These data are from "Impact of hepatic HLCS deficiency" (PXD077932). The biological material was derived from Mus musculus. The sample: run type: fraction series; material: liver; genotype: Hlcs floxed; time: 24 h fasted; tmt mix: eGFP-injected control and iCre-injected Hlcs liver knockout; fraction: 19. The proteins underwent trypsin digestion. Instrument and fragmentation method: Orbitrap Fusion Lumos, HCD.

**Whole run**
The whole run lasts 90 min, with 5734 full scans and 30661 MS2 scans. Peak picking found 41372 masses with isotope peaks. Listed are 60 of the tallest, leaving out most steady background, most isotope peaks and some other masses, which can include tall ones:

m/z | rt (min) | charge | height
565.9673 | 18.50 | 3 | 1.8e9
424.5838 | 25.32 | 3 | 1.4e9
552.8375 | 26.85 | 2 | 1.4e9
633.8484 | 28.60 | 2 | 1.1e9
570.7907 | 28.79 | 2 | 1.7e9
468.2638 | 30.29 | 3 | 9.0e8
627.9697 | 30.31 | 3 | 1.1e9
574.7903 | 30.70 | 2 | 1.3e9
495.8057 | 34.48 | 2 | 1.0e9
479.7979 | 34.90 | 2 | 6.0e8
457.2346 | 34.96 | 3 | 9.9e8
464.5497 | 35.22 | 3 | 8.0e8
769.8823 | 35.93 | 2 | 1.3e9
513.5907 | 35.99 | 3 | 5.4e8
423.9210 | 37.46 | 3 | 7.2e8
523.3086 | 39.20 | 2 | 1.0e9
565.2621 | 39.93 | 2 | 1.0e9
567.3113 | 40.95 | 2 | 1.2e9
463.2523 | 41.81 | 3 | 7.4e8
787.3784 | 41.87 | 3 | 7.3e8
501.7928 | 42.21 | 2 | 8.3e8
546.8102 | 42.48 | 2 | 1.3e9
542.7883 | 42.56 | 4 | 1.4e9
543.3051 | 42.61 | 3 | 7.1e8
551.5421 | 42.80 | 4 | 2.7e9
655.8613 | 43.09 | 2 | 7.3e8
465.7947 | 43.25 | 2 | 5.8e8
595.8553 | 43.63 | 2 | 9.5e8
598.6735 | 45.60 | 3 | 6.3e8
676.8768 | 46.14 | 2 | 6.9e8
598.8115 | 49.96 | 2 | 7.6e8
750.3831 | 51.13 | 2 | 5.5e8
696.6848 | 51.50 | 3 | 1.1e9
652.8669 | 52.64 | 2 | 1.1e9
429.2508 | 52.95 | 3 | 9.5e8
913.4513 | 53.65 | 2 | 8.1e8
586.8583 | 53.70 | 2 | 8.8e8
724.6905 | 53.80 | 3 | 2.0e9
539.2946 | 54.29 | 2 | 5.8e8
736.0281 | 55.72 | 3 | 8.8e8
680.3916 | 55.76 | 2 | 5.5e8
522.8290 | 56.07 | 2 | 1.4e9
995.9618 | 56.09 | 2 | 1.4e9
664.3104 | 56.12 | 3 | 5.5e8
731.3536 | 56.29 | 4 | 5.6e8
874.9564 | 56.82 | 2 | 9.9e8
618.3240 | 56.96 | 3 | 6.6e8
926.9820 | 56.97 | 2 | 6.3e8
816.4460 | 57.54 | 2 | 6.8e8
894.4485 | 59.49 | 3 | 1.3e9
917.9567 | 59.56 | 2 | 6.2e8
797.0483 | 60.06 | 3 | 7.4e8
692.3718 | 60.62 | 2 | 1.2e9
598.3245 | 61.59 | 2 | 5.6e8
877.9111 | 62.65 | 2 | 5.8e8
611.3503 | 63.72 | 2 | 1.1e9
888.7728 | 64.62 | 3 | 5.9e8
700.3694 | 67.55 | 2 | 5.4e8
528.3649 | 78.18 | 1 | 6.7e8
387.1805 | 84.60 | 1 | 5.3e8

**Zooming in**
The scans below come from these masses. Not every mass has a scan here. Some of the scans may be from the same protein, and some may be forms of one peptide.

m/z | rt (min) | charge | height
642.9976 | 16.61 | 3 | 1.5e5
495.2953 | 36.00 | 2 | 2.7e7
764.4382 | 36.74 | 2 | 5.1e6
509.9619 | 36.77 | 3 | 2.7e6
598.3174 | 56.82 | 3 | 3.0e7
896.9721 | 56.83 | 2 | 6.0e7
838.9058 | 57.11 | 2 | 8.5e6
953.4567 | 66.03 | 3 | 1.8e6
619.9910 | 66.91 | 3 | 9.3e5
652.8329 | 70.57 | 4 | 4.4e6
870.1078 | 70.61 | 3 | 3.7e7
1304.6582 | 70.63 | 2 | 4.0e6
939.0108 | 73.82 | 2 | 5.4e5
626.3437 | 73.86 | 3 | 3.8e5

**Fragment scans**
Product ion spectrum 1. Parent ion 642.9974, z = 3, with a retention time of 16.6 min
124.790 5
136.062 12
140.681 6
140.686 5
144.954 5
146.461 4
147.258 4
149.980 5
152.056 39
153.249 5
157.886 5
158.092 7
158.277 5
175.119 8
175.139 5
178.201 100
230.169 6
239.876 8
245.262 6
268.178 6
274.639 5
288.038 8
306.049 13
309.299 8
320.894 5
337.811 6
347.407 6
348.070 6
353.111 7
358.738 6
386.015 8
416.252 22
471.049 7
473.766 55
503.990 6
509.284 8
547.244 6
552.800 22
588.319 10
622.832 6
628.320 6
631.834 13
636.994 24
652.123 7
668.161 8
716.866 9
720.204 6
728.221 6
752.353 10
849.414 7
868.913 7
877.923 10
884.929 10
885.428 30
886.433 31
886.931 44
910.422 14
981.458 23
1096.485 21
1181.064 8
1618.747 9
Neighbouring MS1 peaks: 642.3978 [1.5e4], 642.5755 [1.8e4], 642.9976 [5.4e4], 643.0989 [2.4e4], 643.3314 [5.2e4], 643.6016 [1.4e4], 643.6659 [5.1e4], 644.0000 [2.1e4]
Possible sequences:
#1 (tmt)-K(tmt)EDDASASTSQSSR (almost certain, 99%)
Source protein: Eukaryotic translation initiation factor 4B (Eif4b, Q8BGD9)
Peak labels: y1 175.119, y7 752.353, y9 910.422, y10 981.458, y11 1096.485, b2 2+ 358.738, b3 2+ 416.252, b4 2+ 473.766, b5 2+ 509.284, b6 2+ 552.800, b7 2+ 588.319, b8 2+ 631.834, y1-NH3 158.092, y5-NH3 547.244, b8-H2O 2+ 622.832, b10-H2O 2+ 716.866, parent-H2O 3+ 636.994, intact tag 230.169

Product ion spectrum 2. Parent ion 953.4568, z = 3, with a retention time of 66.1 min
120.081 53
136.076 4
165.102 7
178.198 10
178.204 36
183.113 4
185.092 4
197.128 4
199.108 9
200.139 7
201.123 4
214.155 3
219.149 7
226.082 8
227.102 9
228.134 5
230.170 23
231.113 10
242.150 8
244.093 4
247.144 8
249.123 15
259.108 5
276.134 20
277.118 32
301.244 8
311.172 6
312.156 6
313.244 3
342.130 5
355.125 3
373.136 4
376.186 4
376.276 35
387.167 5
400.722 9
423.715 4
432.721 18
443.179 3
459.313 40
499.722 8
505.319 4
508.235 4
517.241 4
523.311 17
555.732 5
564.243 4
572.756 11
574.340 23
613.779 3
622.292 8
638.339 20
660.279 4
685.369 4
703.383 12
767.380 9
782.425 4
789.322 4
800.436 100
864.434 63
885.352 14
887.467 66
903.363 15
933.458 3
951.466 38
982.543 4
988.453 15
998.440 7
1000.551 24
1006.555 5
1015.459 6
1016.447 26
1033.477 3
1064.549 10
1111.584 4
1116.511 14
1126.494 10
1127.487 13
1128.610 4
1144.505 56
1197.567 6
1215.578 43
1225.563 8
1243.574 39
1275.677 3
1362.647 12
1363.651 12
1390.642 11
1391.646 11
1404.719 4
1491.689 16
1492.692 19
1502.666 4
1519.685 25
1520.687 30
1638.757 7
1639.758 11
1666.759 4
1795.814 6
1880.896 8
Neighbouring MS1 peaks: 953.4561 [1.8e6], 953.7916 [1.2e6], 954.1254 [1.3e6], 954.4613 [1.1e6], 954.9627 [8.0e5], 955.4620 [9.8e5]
Possible sequences:
#1 ENEMRENLQVFEFQLSPEDM(ox)K(tmt) (almost certain, 99%)
Source protein: a variant or close relative of Aldo-keto reductase family 1 member C13 (Akr1c13, Q8VC28)
Peak labels: y1 376.276, y2 523.311, y3 638.339, y4 767.380, y5 864.434, y5 2+ 432.721, y6 951.466, y7 1064.549, b2 244.093, b3 373.136, b5 660.279, b6 789.322, b7 903.363, b8 1016.447, b9 1144.505, b9 2+ 572.756, b10 1243.574, b10 2+ 622.292, b11 1390.642, b12 1519.685, b13 1666.759, y2-CH4SO 459.313, y3-CH4SO 574.340, y4-CH4SO 703.383, y5-CH4SO 800.436, y5-CH4SO 2+ 400.722, y5-H2O 2+ 423.715, y6-CH4SO 887.467, y6-H2O 933.458, y7-CH4SO 1000.551, y8-CH4SO 1128.610, y9-CH4SO 1275.677, y10-CH4SO 1404.719, b2-H2O 226.082, b3-H2O 355.125, b7-H2O 885.352, b7-H2O 2+ 443.179, b8-H2O 998.440, b8-H2O 2+ 499.722, b9-H2O 1126.494, b9-NH3 1127.487, b9-NH3 2+ 564.243, b10-H2O 1225.563, b10-NH3 2+ 613.779, b12-NH3 1502.666, a8 988.453, a9 1116.511, a10 1215.578, a11 1362.647, a12 1491.689, a13 1638.757, int(LS-H2O) 183.113, int(SP) 185.092, int(PE-CO) 199.108, int(NL-CO) 200.139, int(LS) 201.123, int(LQ-CO) 214.155, int(VF-CO) 219.149, int(PE) 227.102, int(NL) 228.134, int(LQ) 242.150, int(VF) 247.144, int(FE-CO) 249.123, int(FE-H2O) 259.108, int(FQ) 276.134, int(FE) 277.118, int(PED) 342.130, int(VFE) 376.186, immonium F 120.081, intact tag 230.170, a11 13C 1363.651, b11 13C 1391.646, a12 13C 1492.692, b12 13C 1520.687, a13 13C 1639.758

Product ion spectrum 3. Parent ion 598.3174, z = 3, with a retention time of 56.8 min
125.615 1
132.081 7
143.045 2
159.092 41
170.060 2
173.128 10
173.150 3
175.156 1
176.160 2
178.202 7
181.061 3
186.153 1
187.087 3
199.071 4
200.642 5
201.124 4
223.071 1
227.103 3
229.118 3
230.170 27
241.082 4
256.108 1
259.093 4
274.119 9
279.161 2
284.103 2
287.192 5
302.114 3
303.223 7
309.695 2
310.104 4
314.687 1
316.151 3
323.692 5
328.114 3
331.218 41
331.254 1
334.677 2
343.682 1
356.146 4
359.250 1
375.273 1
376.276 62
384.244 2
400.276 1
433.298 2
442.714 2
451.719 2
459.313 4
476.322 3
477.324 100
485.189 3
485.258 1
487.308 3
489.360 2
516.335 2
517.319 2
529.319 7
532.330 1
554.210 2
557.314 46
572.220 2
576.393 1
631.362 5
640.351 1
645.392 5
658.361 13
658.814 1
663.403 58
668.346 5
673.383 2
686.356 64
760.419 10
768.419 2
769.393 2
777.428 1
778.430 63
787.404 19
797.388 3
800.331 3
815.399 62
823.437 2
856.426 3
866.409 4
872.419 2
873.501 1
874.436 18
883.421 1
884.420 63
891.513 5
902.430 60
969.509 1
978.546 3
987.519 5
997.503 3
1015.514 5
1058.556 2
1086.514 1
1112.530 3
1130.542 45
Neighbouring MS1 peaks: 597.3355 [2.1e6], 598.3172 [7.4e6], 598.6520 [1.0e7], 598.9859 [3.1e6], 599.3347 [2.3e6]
Possible sequences:
#1 (tmt)-TPEEESIDWTK(tmt) (almost certain, 99%)
Source protein: Vesicular integral-membrane protein VIP36 (Lman2, Q9DBH5)
Peak labels: y1 376.276, y2 477.324, y3 663.403, y4 778.430, y5 891.513, y6 978.546, b1 331.218, b3 557.314, b4 686.356, b5 815.399, b6 902.430, b7 1015.514, b8 1130.542, y1-NH3 359.250, y2-H2O 459.313, y3-H2O 645.392, y3-NH3 2+ 323.692, y4-H2O 760.419, y5-H2O 873.501, b4-H2O 668.346, b5-H2O 797.388, b6-H2O 884.420, b7-H2O 997.503, b8-H2O 1112.530, a1 303.223, a2 400.276, a3 529.319, a4 658.361, a5 787.404, a6 874.436, a7 987.519, int(SI-CO) 173.128, int(SI) 201.124, int(PE) 227.103, int(ID) 229.118, int(EE-H2O) 241.082, int(EE) 259.093, int(DW-CO) 274.119, int(DW) 302.114, int(SID) 316.151, int(PEE) 356.146, int(PEEE) 485.189, int(PEEES) 572.220, immonium W 159.092, intact tag 230.170

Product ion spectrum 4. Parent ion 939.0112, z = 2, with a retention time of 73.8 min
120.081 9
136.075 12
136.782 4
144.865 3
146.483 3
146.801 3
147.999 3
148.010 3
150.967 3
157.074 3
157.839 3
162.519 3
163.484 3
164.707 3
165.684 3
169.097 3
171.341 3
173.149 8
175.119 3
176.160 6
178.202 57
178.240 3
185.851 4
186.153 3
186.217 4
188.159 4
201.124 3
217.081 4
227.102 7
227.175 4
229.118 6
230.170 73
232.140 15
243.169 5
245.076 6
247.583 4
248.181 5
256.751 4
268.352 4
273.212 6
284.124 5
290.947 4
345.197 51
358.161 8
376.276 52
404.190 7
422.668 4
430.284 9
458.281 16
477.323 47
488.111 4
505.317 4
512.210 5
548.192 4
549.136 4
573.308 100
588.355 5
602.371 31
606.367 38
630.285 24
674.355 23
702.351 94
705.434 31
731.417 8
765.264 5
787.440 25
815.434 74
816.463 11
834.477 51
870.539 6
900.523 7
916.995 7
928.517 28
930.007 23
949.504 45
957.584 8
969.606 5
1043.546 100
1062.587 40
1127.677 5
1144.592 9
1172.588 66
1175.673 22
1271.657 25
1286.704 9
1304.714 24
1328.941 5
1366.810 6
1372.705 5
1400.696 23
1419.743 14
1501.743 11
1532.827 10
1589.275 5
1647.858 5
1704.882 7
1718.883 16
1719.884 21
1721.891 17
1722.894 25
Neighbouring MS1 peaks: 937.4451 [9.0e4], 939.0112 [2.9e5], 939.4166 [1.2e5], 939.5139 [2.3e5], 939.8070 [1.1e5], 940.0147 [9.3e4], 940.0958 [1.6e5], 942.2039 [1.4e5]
Possible sequences:
#1 (tmt)-DLDELLDEVETK(tmt) (almost certain, 99%)
Source protein: Cilia- and flagella-associated protein 418 (Cfap418, Q3UJP5)
Peak labels: y1 376.276, y2 477.323, y3 606.367, y4 705.434, y5 834.477, y6 949.504, y7 1062.587, y8 1175.673, y9 1304.714, y10 1419.743, y11 1532.827, b1 345.197, b2 458.281, b3 573.308, b4 702.351, b5 815.434, b6 928.517, b7 1043.546, b8 1172.588, b9 1271.657, b10 1400.696, b11 1501.743, y3-H2O 588.355, y5-H2O 816.463, y9-H2O 1286.704, a2 430.284, a4 674.355, a5 787.440, a6 900.523, a8 1144.592, a10 1372.705, parent-H2O 2+ 930.007, int(LD-CO) 201.124, int(DE-CO) 217.081, int(LL) 227.175, int(LD) 229.118, int(DE) 245.076, int(LDE) 358.161, intact tag 230.170

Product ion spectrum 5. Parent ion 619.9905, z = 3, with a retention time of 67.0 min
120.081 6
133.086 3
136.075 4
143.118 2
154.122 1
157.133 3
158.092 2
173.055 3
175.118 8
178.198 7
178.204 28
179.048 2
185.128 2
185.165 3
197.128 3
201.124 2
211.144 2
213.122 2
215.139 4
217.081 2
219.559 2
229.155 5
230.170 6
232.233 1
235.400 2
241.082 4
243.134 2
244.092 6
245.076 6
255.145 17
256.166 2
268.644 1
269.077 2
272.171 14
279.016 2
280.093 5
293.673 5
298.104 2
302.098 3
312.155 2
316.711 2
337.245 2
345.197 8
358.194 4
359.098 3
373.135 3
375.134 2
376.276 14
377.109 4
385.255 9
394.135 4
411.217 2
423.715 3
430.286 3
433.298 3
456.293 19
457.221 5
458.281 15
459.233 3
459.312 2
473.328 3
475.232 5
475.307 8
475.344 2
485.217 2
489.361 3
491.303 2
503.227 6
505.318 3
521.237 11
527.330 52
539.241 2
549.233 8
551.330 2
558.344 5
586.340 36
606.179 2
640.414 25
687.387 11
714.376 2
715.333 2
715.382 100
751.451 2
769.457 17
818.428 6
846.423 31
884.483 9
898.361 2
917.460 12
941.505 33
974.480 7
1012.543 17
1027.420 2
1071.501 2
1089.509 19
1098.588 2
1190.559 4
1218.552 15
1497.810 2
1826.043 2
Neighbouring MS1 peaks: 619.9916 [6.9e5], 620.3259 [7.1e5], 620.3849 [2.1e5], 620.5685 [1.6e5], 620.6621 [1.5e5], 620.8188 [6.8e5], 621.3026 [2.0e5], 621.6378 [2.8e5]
Possible sequences:
#1 (tmt)-DLQEMAGDEIAALPR (almost certain, 99%)
Source protein: Small ribosomal subunit protein uS14m (Mrps14, Q9CR88)
Peak labels: y1 175.118, y2 272.171, y3 385.255, y4 456.293, y5 527.330, y6 640.414, y7 769.457, y8 884.483, y9 941.505, y10 1012.543, b1 345.197, b2 458.281, b3 586.340, b4 715.382, b5 846.423, b6 917.460, b7 974.480, b8 1089.509, b9 1218.552, y1-NH3 158.092, y2-NH3 255.145, y7-H2O 751.451, b8-H2O 1071.501, a2 430.286, a3 558.344, a4 687.387, a5 818.428, a9 1190.559, int(IA-CO) 157.133, int(GD) 173.055, int(IA) 185.128, int(LP) 211.144, int(EI-CO) 215.139, int(DE-CO) 217.081, int(EI) 243.134, int(AGD) 244.092, int(DE) 245.076, int(IAA) 256.166, int(GDE) 302.098, int(AGDE) 373.135, int(MAGD) 375.134, intact tag 230.170

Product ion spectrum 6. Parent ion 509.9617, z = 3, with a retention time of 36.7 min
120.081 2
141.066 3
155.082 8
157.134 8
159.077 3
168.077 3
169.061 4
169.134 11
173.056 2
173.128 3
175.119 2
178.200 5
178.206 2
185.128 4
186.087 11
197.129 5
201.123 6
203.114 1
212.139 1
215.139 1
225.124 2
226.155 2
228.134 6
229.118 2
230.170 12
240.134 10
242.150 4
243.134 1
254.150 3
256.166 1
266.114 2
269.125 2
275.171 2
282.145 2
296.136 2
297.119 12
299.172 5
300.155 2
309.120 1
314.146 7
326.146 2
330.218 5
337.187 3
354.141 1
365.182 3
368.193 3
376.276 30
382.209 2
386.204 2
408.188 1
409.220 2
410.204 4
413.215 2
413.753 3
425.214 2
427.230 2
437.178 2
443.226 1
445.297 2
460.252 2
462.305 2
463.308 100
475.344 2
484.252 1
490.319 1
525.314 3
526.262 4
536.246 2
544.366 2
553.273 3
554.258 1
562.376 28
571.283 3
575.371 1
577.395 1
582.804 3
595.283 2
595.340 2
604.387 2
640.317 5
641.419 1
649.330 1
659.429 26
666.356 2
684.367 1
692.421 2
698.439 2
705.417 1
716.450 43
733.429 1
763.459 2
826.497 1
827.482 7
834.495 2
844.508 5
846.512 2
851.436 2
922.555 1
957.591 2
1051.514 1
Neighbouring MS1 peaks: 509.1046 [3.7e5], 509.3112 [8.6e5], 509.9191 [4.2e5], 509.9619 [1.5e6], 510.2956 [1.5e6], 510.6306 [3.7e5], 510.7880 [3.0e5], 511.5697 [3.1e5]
Possible sequences:
#1 GTVQGQLQGPVSK(tmt) (almost certain, 99%)
Source protein: Acylphosphatase-1 (Acyp1, P56376)
Peak labels: y1 376.276, y2 463.308, y3 562.376, y4 659.429, y4 2+ 330.218, y5 716.450, y6 844.508, y7 957.591, b2 159.077, b4 386.204, b5 443.226, b6 571.283, b7 684.367, y2-H2O 445.297, y3-H2O 544.366, y4-H2O 641.419, y5-H2O 698.439, y6-H2O 826.497, y6-NH3 827.482, y6-H2O 2+ 413.753, b2-H2O 141.066, b3-H2O 240.134, b4-H2O 368.193, b5-H2O 425.214, b6-H2O 553.273, b6-NH3 554.258, b7-H2O 666.356, b9-H2O 851.436, int(GP) 155.082, int(PV-CO) 169.134, int(TV-CO) 173.128, int(QG) 186.087, int(PV) 197.129, int(TV) 201.123, int(VQ) 228.134, int(QL) 242.150, int(GPV) 254.150, int(GQL) 299.172, int(QGQ) 314.146, int(QGPV) 382.209, int(VQGQ) 413.215, int(QGQL) 427.230, intact tag 230.170

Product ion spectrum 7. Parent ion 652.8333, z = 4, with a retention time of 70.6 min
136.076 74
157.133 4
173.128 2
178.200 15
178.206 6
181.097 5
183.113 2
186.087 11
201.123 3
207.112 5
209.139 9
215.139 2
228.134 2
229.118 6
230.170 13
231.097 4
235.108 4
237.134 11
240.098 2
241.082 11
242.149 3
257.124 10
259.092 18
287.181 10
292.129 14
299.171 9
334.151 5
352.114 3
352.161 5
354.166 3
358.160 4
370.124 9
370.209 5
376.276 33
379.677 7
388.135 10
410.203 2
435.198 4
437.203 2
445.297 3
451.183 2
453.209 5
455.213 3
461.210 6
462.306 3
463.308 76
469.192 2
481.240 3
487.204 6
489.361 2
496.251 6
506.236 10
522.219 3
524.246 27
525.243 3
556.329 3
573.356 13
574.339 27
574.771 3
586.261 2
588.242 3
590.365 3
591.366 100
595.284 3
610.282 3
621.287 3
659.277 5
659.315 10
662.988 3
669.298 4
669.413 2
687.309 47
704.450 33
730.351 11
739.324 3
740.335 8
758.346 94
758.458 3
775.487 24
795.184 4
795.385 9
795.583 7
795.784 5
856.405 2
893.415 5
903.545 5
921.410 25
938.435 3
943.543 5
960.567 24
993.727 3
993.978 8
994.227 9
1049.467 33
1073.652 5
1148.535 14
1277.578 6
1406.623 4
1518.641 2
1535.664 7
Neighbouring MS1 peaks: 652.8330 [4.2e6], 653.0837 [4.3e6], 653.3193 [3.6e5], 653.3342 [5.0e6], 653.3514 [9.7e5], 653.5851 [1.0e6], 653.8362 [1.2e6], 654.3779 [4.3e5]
Possible sequences:
#1 HVDTAYAYQVEEEIGQAIQSK(tmt) (almost certain, 99%)
Source protein: Aldo-keto reductase family 1 member C13 (Akr1c13, Q8VC28)
Peak labels: y1 376.276, y2 463.308, y3 591.366, y4 704.450, y5 775.487, y6 903.545, y7 960.567, y8 1073.652, b2 237.134, b3 352.161, b4 453.209, b5 524.246, b6 687.309, b7 758.346, b7 2+ 379.677, b8 921.410, b8 2+ 461.210, b9 1049.467, b9 2+ 525.243, b10 1148.535, b10 2+ 574.771, b11 1277.578, b12 1406.623, b13 1535.664, y2-H2O 445.297, y3-H2O 573.356, y3-NH3 574.339, y3-H2O 2+ 287.181, y5-NH3 758.458, y7-NH3 943.543, b3-H2O 334.151, b4-H2O 435.198, b5-H2O 506.236, b6-H2O 669.298, b7-H2O 740.335, b13-NH3 1518.641, a2 209.139, a5 496.251, a6 659.315, a7 730.351, a8 893.415, int(GQ) 186.087, int(VE-CO) 201.123, int(AY-CO) 207.112, int(QV) 228.134, int(VE) 229.118, int(EE-CO) 231.097, int(AY) 235.108, int(EE-H2O) 241.082, int(IQ) 242.149, int(GQA) 257.124, int(EE) 259.092, int(YQ) 292.129, int(IGQ) 299.171, int(VEE) 358.160, int(EEE-H2O) 370.124, int(IGQA) 370.209, int(EEE) 388.135, int(DTAY) 451.183, int(VEEE) 487.204, immonium Y 136.076, intact tag 230.170

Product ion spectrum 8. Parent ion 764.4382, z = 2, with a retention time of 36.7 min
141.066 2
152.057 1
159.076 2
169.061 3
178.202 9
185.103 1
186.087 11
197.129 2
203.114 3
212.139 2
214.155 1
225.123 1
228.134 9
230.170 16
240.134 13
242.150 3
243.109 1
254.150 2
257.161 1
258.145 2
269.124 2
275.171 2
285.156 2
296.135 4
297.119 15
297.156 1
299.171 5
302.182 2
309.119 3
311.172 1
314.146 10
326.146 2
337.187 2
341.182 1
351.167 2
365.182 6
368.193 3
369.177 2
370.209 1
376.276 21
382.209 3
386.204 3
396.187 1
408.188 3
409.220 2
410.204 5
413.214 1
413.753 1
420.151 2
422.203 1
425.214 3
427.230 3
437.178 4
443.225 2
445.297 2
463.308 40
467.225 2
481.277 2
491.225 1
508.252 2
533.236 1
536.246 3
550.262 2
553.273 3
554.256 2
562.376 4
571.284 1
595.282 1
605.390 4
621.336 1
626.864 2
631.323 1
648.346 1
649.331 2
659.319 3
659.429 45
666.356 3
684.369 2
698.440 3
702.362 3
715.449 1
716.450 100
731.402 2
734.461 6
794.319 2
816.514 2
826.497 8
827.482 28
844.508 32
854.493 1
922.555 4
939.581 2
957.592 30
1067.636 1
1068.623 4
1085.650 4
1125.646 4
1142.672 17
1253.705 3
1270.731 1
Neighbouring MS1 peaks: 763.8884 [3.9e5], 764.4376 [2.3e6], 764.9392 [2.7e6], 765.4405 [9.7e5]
Same neutral mass as scan 6, at another charge and at about the same time. Recurring here: scan 6's b7, y1, y2, y3, y4, y5, y6 and y7.
Possible sequences:
#1 GTVQGQLQGPVSK(tmt) (almost certain, 99%)
Source protein: Acylphosphatase-1 (Acyp1, P56376)
Peak labels: y1 376.276, y2 463.308, y3 562.376, y4 659.429, y5 716.450, y6 844.508, y7 957.592, y8 1085.650, y9 1142.672, y10 1270.731, b2 159.076, b3 258.145, b4 386.204, b5 443.225, b6 571.284, b7 684.369, y2-H2O 445.297, y5-H2O 698.440, y6-H2O 826.497, y6-NH3 827.482, y6-H2O 2+ 413.753, y7-H2O 939.581, y8-H2O 1067.636, y8-NH3 1068.623, y9-NH3 1125.646, y10-NH3 1253.705, y10-H2O 2+ 626.864, b2-H2O 141.066, b3-H2O 240.134, b4-H2O 368.193, b4-NH3 369.177, b5-H2O 425.214, b6-H2O 553.273, b6-NH3 554.256, b7-H2O 666.356, int(QG) 186.087, int(PV) 197.129, int(QL-CO) 214.155, int(VQ) 228.134, int(QL) 242.150, int(GPV) 254.150, int(VQG) 285.156, int(GQL) 299.171, int(QGQ) 314.146, int(GPVS) 341.182, int(QLQ) 370.209, int(QGPV) 382.209, int(VQGQ) 413.214, int(QGQL) 427.230, intact tag 230.170

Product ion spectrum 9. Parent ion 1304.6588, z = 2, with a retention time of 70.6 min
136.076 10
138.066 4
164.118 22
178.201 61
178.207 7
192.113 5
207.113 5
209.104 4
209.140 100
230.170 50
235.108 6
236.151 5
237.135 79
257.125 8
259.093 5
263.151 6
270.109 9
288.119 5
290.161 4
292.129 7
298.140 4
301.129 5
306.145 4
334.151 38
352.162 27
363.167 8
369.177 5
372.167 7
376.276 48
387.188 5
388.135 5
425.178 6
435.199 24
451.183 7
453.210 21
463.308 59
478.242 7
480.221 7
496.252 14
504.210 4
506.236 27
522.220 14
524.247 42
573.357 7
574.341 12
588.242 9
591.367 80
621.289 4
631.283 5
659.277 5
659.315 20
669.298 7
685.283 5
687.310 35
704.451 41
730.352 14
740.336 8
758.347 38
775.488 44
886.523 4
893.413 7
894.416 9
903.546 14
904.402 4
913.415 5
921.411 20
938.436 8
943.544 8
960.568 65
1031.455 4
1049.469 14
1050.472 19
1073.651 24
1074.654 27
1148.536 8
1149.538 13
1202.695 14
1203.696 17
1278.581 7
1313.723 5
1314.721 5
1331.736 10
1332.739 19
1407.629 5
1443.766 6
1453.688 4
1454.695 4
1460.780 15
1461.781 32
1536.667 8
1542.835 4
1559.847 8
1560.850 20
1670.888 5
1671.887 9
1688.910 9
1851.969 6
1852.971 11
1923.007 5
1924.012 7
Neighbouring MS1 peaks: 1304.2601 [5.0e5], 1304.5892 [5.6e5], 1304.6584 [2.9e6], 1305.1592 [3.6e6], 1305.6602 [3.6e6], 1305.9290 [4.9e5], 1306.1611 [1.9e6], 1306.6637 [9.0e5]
Same neutral mass as scan 7, at another charge and at about the same time. The peaks in common include scan 7's y1, y2, y3, y4, y5, y6, y7 and y8.
Possible sequences:
#1 HVDTAYAYQVEEEIGQAIQSK(tmt) (almost certain, 99%)
Source protein: Aldo-keto reductase family 1 member C13 (Akr1c13, Q8VC28)
Peak labels: y1 376.276, y2 463.308, y3 591.367, y4 704.451, y5 775.488, y6 903.546, y7 960.568, y8 1073.651, y9 1202.695, y10 1331.736, y11 1460.780, y12 1559.847, b2 237.135, b3 352.162, b4 453.210, b5 524.247, b6 687.310, b7 758.347, b8 921.411, b9 1049.469, b10 1148.536, y3-H2O 573.357, y3-NH3 574.341, y6-NH3 886.523, y7-NH3 943.544, y10-H2O 1313.723, y10-NH3 1314.721, y11-NH3 1443.766, y12-NH3 1542.835, y13-NH3 1670.888, b3-H2O 334.151, b4-H2O 435.199, b5-H2O 506.236, b6-H2O 669.298, b7-H2O 740.336, b9-H2O 1031.455, a2 209.140, a5 496.252, a6 659.315, a7 730.352, a8 893.413, int(AY-CO) 207.113, int(AY) 235.108, int(GQA) 257.125, int(EE) 259.093, int(DTA-H2O) 270.109, int(DTA) 288.119, int(YQ) 292.129, int(AYA) 306.145, int(AYQ) 363.167, int(VDTA) 387.188, int(EEE) 388.135, int(DTAY) 451.183, immonium Y 136.076, intact tag 230.170, y8 13C 1074.654, y9 13C 1203.696, y13-NH3 13C 1671.887

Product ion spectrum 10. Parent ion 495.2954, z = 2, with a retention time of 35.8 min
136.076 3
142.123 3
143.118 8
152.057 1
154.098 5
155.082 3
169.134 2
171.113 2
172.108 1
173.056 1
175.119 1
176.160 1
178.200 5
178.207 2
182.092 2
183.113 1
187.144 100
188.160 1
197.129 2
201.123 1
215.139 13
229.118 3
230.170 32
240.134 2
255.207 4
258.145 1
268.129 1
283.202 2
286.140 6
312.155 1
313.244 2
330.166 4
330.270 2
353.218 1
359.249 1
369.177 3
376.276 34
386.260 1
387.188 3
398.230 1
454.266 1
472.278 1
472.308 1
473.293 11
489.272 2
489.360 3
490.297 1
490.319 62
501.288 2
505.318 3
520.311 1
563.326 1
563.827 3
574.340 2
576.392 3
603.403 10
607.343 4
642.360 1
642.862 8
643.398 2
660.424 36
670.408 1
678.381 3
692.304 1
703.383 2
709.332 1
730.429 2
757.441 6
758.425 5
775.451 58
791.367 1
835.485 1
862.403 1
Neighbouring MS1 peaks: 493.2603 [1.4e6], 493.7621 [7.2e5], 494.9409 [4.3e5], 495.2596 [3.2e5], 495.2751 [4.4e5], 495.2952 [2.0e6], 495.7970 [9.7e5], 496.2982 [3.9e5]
Possible sequences:
#1 TLDGLNK(tmt) (almost certain, 98%)
Source protein: Aldo-keto reductase family 1 member C13 (Akr1c13, Q8VC28)
Peak labels: y1 376.276, y2 490.319, y3 603.403, y4 660.424, y5 775.451, b2 215.139, b3 330.166, b4 387.188, y1-NH3 359.249, y2-H2O 472.308, y2-NH3 473.293, y4-NH3 643.398, y5-H2O 757.441, y5-NH3 758.425, b2-H2O 197.129, b3-H2O 312.155, b4-H2O 369.177, a2 187.144, int(GL-CO) 143.118, int(GL) 171.113, int(DG) 173.056, int(LD-CO) 201.123, int(LD) 229.118, int(LDG) 286.140, intact tag 230.170

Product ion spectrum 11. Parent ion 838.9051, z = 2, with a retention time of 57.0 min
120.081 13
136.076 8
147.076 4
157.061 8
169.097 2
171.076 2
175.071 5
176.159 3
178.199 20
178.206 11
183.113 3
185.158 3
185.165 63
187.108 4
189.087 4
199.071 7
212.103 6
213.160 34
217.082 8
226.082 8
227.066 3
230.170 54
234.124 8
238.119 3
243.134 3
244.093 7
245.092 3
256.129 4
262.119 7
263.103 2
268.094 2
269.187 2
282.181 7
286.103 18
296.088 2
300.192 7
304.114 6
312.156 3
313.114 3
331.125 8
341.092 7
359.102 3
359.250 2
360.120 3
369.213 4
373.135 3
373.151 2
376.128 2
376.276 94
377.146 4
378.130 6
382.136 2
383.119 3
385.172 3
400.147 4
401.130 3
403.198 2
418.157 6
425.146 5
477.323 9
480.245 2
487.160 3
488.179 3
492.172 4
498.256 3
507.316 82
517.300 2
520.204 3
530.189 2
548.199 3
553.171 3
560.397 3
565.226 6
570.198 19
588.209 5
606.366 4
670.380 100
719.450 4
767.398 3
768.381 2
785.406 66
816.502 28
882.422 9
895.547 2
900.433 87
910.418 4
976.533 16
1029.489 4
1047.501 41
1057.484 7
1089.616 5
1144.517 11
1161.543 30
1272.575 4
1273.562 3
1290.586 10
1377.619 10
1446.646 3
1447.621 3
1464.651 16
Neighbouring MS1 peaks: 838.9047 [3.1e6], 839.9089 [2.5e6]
Possible sequences:
#1 LVSSENFDDYMK(tmt) (almost certain, 99%)
Source protein: Fatty acid-binding protein, adipocyte (Fabp4, P04117)
Peak labels: y1 376.276, y2 507.316, y3 670.380, y4 785.406, y5 900.433, y6 1047.501, y7 1161.543, y8 1290.586, y9 1377.619, y10 1464.651, b2 213.160, b3 300.192, y1-NH3 359.250, y4-H2O 767.398, y4-NH3 768.381, y5-H2O 882.422, y6-H2O 1029.489, y7-NH3 1144.517, y8-H2O 1272.575, y8-NH3 1273.562, y10-H2O 1446.646, y10-NH3 1447.621, b3-H2O 282.181, b4-H2O 369.213, b5-H2O 498.256, a2 185.165, int(SS-CO) 147.076, int(SS-H2O) 157.061, int(VS-H2O) 169.097, int(SS) 175.071, int(VS) 187.108, int(SE-CO) 189.087, int(SE-H2O) 199.071, int(SE) 217.082, int(EN-H2O) 226.082, int(NF-CO) 234.124, int(EN) 244.093, int(NF) 262.119, int(FD) 263.103, int(SSE-H2O) 286.103, int(SSE) 304.114, int(SEN-H2O) 313.114, int(SEN) 331.125, int(NFD) 377.146, int(FDD) 378.130, int(SSEN) 418.157, int(NFDD) 492.172, immonium F 120.081, immonium Y 136.076, intact tag 230.170

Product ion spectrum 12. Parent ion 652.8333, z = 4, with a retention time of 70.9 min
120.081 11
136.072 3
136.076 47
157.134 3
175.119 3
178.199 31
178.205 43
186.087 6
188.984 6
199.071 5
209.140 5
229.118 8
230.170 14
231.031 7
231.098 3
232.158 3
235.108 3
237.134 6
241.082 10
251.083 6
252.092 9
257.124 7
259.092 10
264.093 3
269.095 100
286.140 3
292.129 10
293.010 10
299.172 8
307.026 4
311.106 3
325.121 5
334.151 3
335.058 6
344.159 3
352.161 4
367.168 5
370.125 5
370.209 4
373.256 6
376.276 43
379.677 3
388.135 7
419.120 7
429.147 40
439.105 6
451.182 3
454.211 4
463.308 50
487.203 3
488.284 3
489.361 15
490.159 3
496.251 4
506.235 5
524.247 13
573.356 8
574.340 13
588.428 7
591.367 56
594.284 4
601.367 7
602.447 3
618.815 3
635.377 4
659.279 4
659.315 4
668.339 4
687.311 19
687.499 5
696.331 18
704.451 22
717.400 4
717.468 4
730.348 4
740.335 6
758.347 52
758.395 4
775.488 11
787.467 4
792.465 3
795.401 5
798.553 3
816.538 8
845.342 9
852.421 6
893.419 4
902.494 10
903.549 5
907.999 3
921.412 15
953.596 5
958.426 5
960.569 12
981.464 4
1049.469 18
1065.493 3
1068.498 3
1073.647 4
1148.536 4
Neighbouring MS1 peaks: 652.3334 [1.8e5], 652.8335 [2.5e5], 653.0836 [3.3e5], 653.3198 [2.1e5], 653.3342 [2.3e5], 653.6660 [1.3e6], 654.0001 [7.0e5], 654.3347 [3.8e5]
Same precursor as scan 7 and at about the same time. The peaks in common include that scan's y1, y2, y3, y4, y5, y6, y7 and y8.
Possible sequences:
#1 HVDTAYAYQVEEEIGQAIQSK(tmt) (almost certain, 99%)
Source protein: Aldo-keto reductase family 1 member C13 (Akr1c13, Q8VC28)
Peak labels: y1 376.276, y2 463.308, y2 2+ 232.158, y3 591.367, y4 704.451, y5 775.488, y6 903.549, y7 960.569, y8 1073.647, b2 237.134, b3 352.161, b5 524.247, b6 687.311, b6 2+ 344.159, b7 758.347, b7 2+ 379.677, b8 921.412, b9 1049.469, b10 1148.536, y3-H2O 573.356, y3-NH3 574.340, b3-H2O 334.151, b5-H2O 506.235, b7-H2O 740.335, a2 209.140, a5 496.251, a6 659.315, a7 730.348, a8 893.419, int(GQ) 186.087, int(VE) 229.118, int(EE-CO) 231.098, int(AY) 235.108, int(EE-H2O) 241.082, int(GQA) 257.124, int(EE) 259.092, int(YQ) 292.129, int(IGQ) 299.172, int(EEE-H2O) 370.125, int(IGQA) 370.209, int(EEE) 388.135, int(DTAY) 451.182, int(VEEE) 487.203, immonium Y 136.076, intact tag 230.170

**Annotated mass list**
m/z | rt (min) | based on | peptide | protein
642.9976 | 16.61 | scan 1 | (tmt)-K(tmt)EDDASASTSQSSR | Eif4b
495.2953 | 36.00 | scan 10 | TLDGLNK(tmt) | Akr1c13
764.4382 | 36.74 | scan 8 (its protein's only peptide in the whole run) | GTVQGQLQGPVSK(tmt) | Acyp1 (rests on one peptide)
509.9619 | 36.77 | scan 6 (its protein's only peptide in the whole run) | GTVQGQLQGPVSK(tmt) | Acyp1 (rests on one peptide)
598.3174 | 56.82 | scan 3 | (tmt)-TPEEESIDWTK(tmt) | Lman2
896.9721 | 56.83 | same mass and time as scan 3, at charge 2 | (tmt)-TPEEESIDWTK(tmt) | Lman2
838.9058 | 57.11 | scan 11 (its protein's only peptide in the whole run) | LVSSENFDDYMK(tmt) | Fabp4 (rests on one peptide)
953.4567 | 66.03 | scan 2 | ENEMRENLQVFEFQLSPEDM(ox)K(tmt) | a variant or close relative of Akr1c13
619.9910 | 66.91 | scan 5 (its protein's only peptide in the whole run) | (tmt)-DLQEMAGDEIAALPR | Mrps14 (rests on one peptide)
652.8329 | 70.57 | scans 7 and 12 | HVDTAYAYQVEEEIGQAIQSK(tmt) | Akr1c13
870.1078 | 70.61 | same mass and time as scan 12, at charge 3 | HVDTAYAYQVEEEIGQAIQSK(tmt) | Akr1c13
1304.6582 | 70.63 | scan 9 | HVDTAYAYQVEEEIGQAIQSK(tmt) | Akr1c13
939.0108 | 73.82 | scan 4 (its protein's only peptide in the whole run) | (tmt)-DLDELLDEVETK(tmt) | Cfap418 (rests on one peptide)
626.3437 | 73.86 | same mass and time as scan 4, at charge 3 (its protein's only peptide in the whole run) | (tmt)-DLDELLDEVETK(tmt) | Cfap418 (rests on one peptide)

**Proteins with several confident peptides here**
- Scans 2, 7, 9, 10 and 12: 3 peptides of Aldo-keto reductase family 1 member C13 (Akr1c13, Q8VC28) or of its close relatives.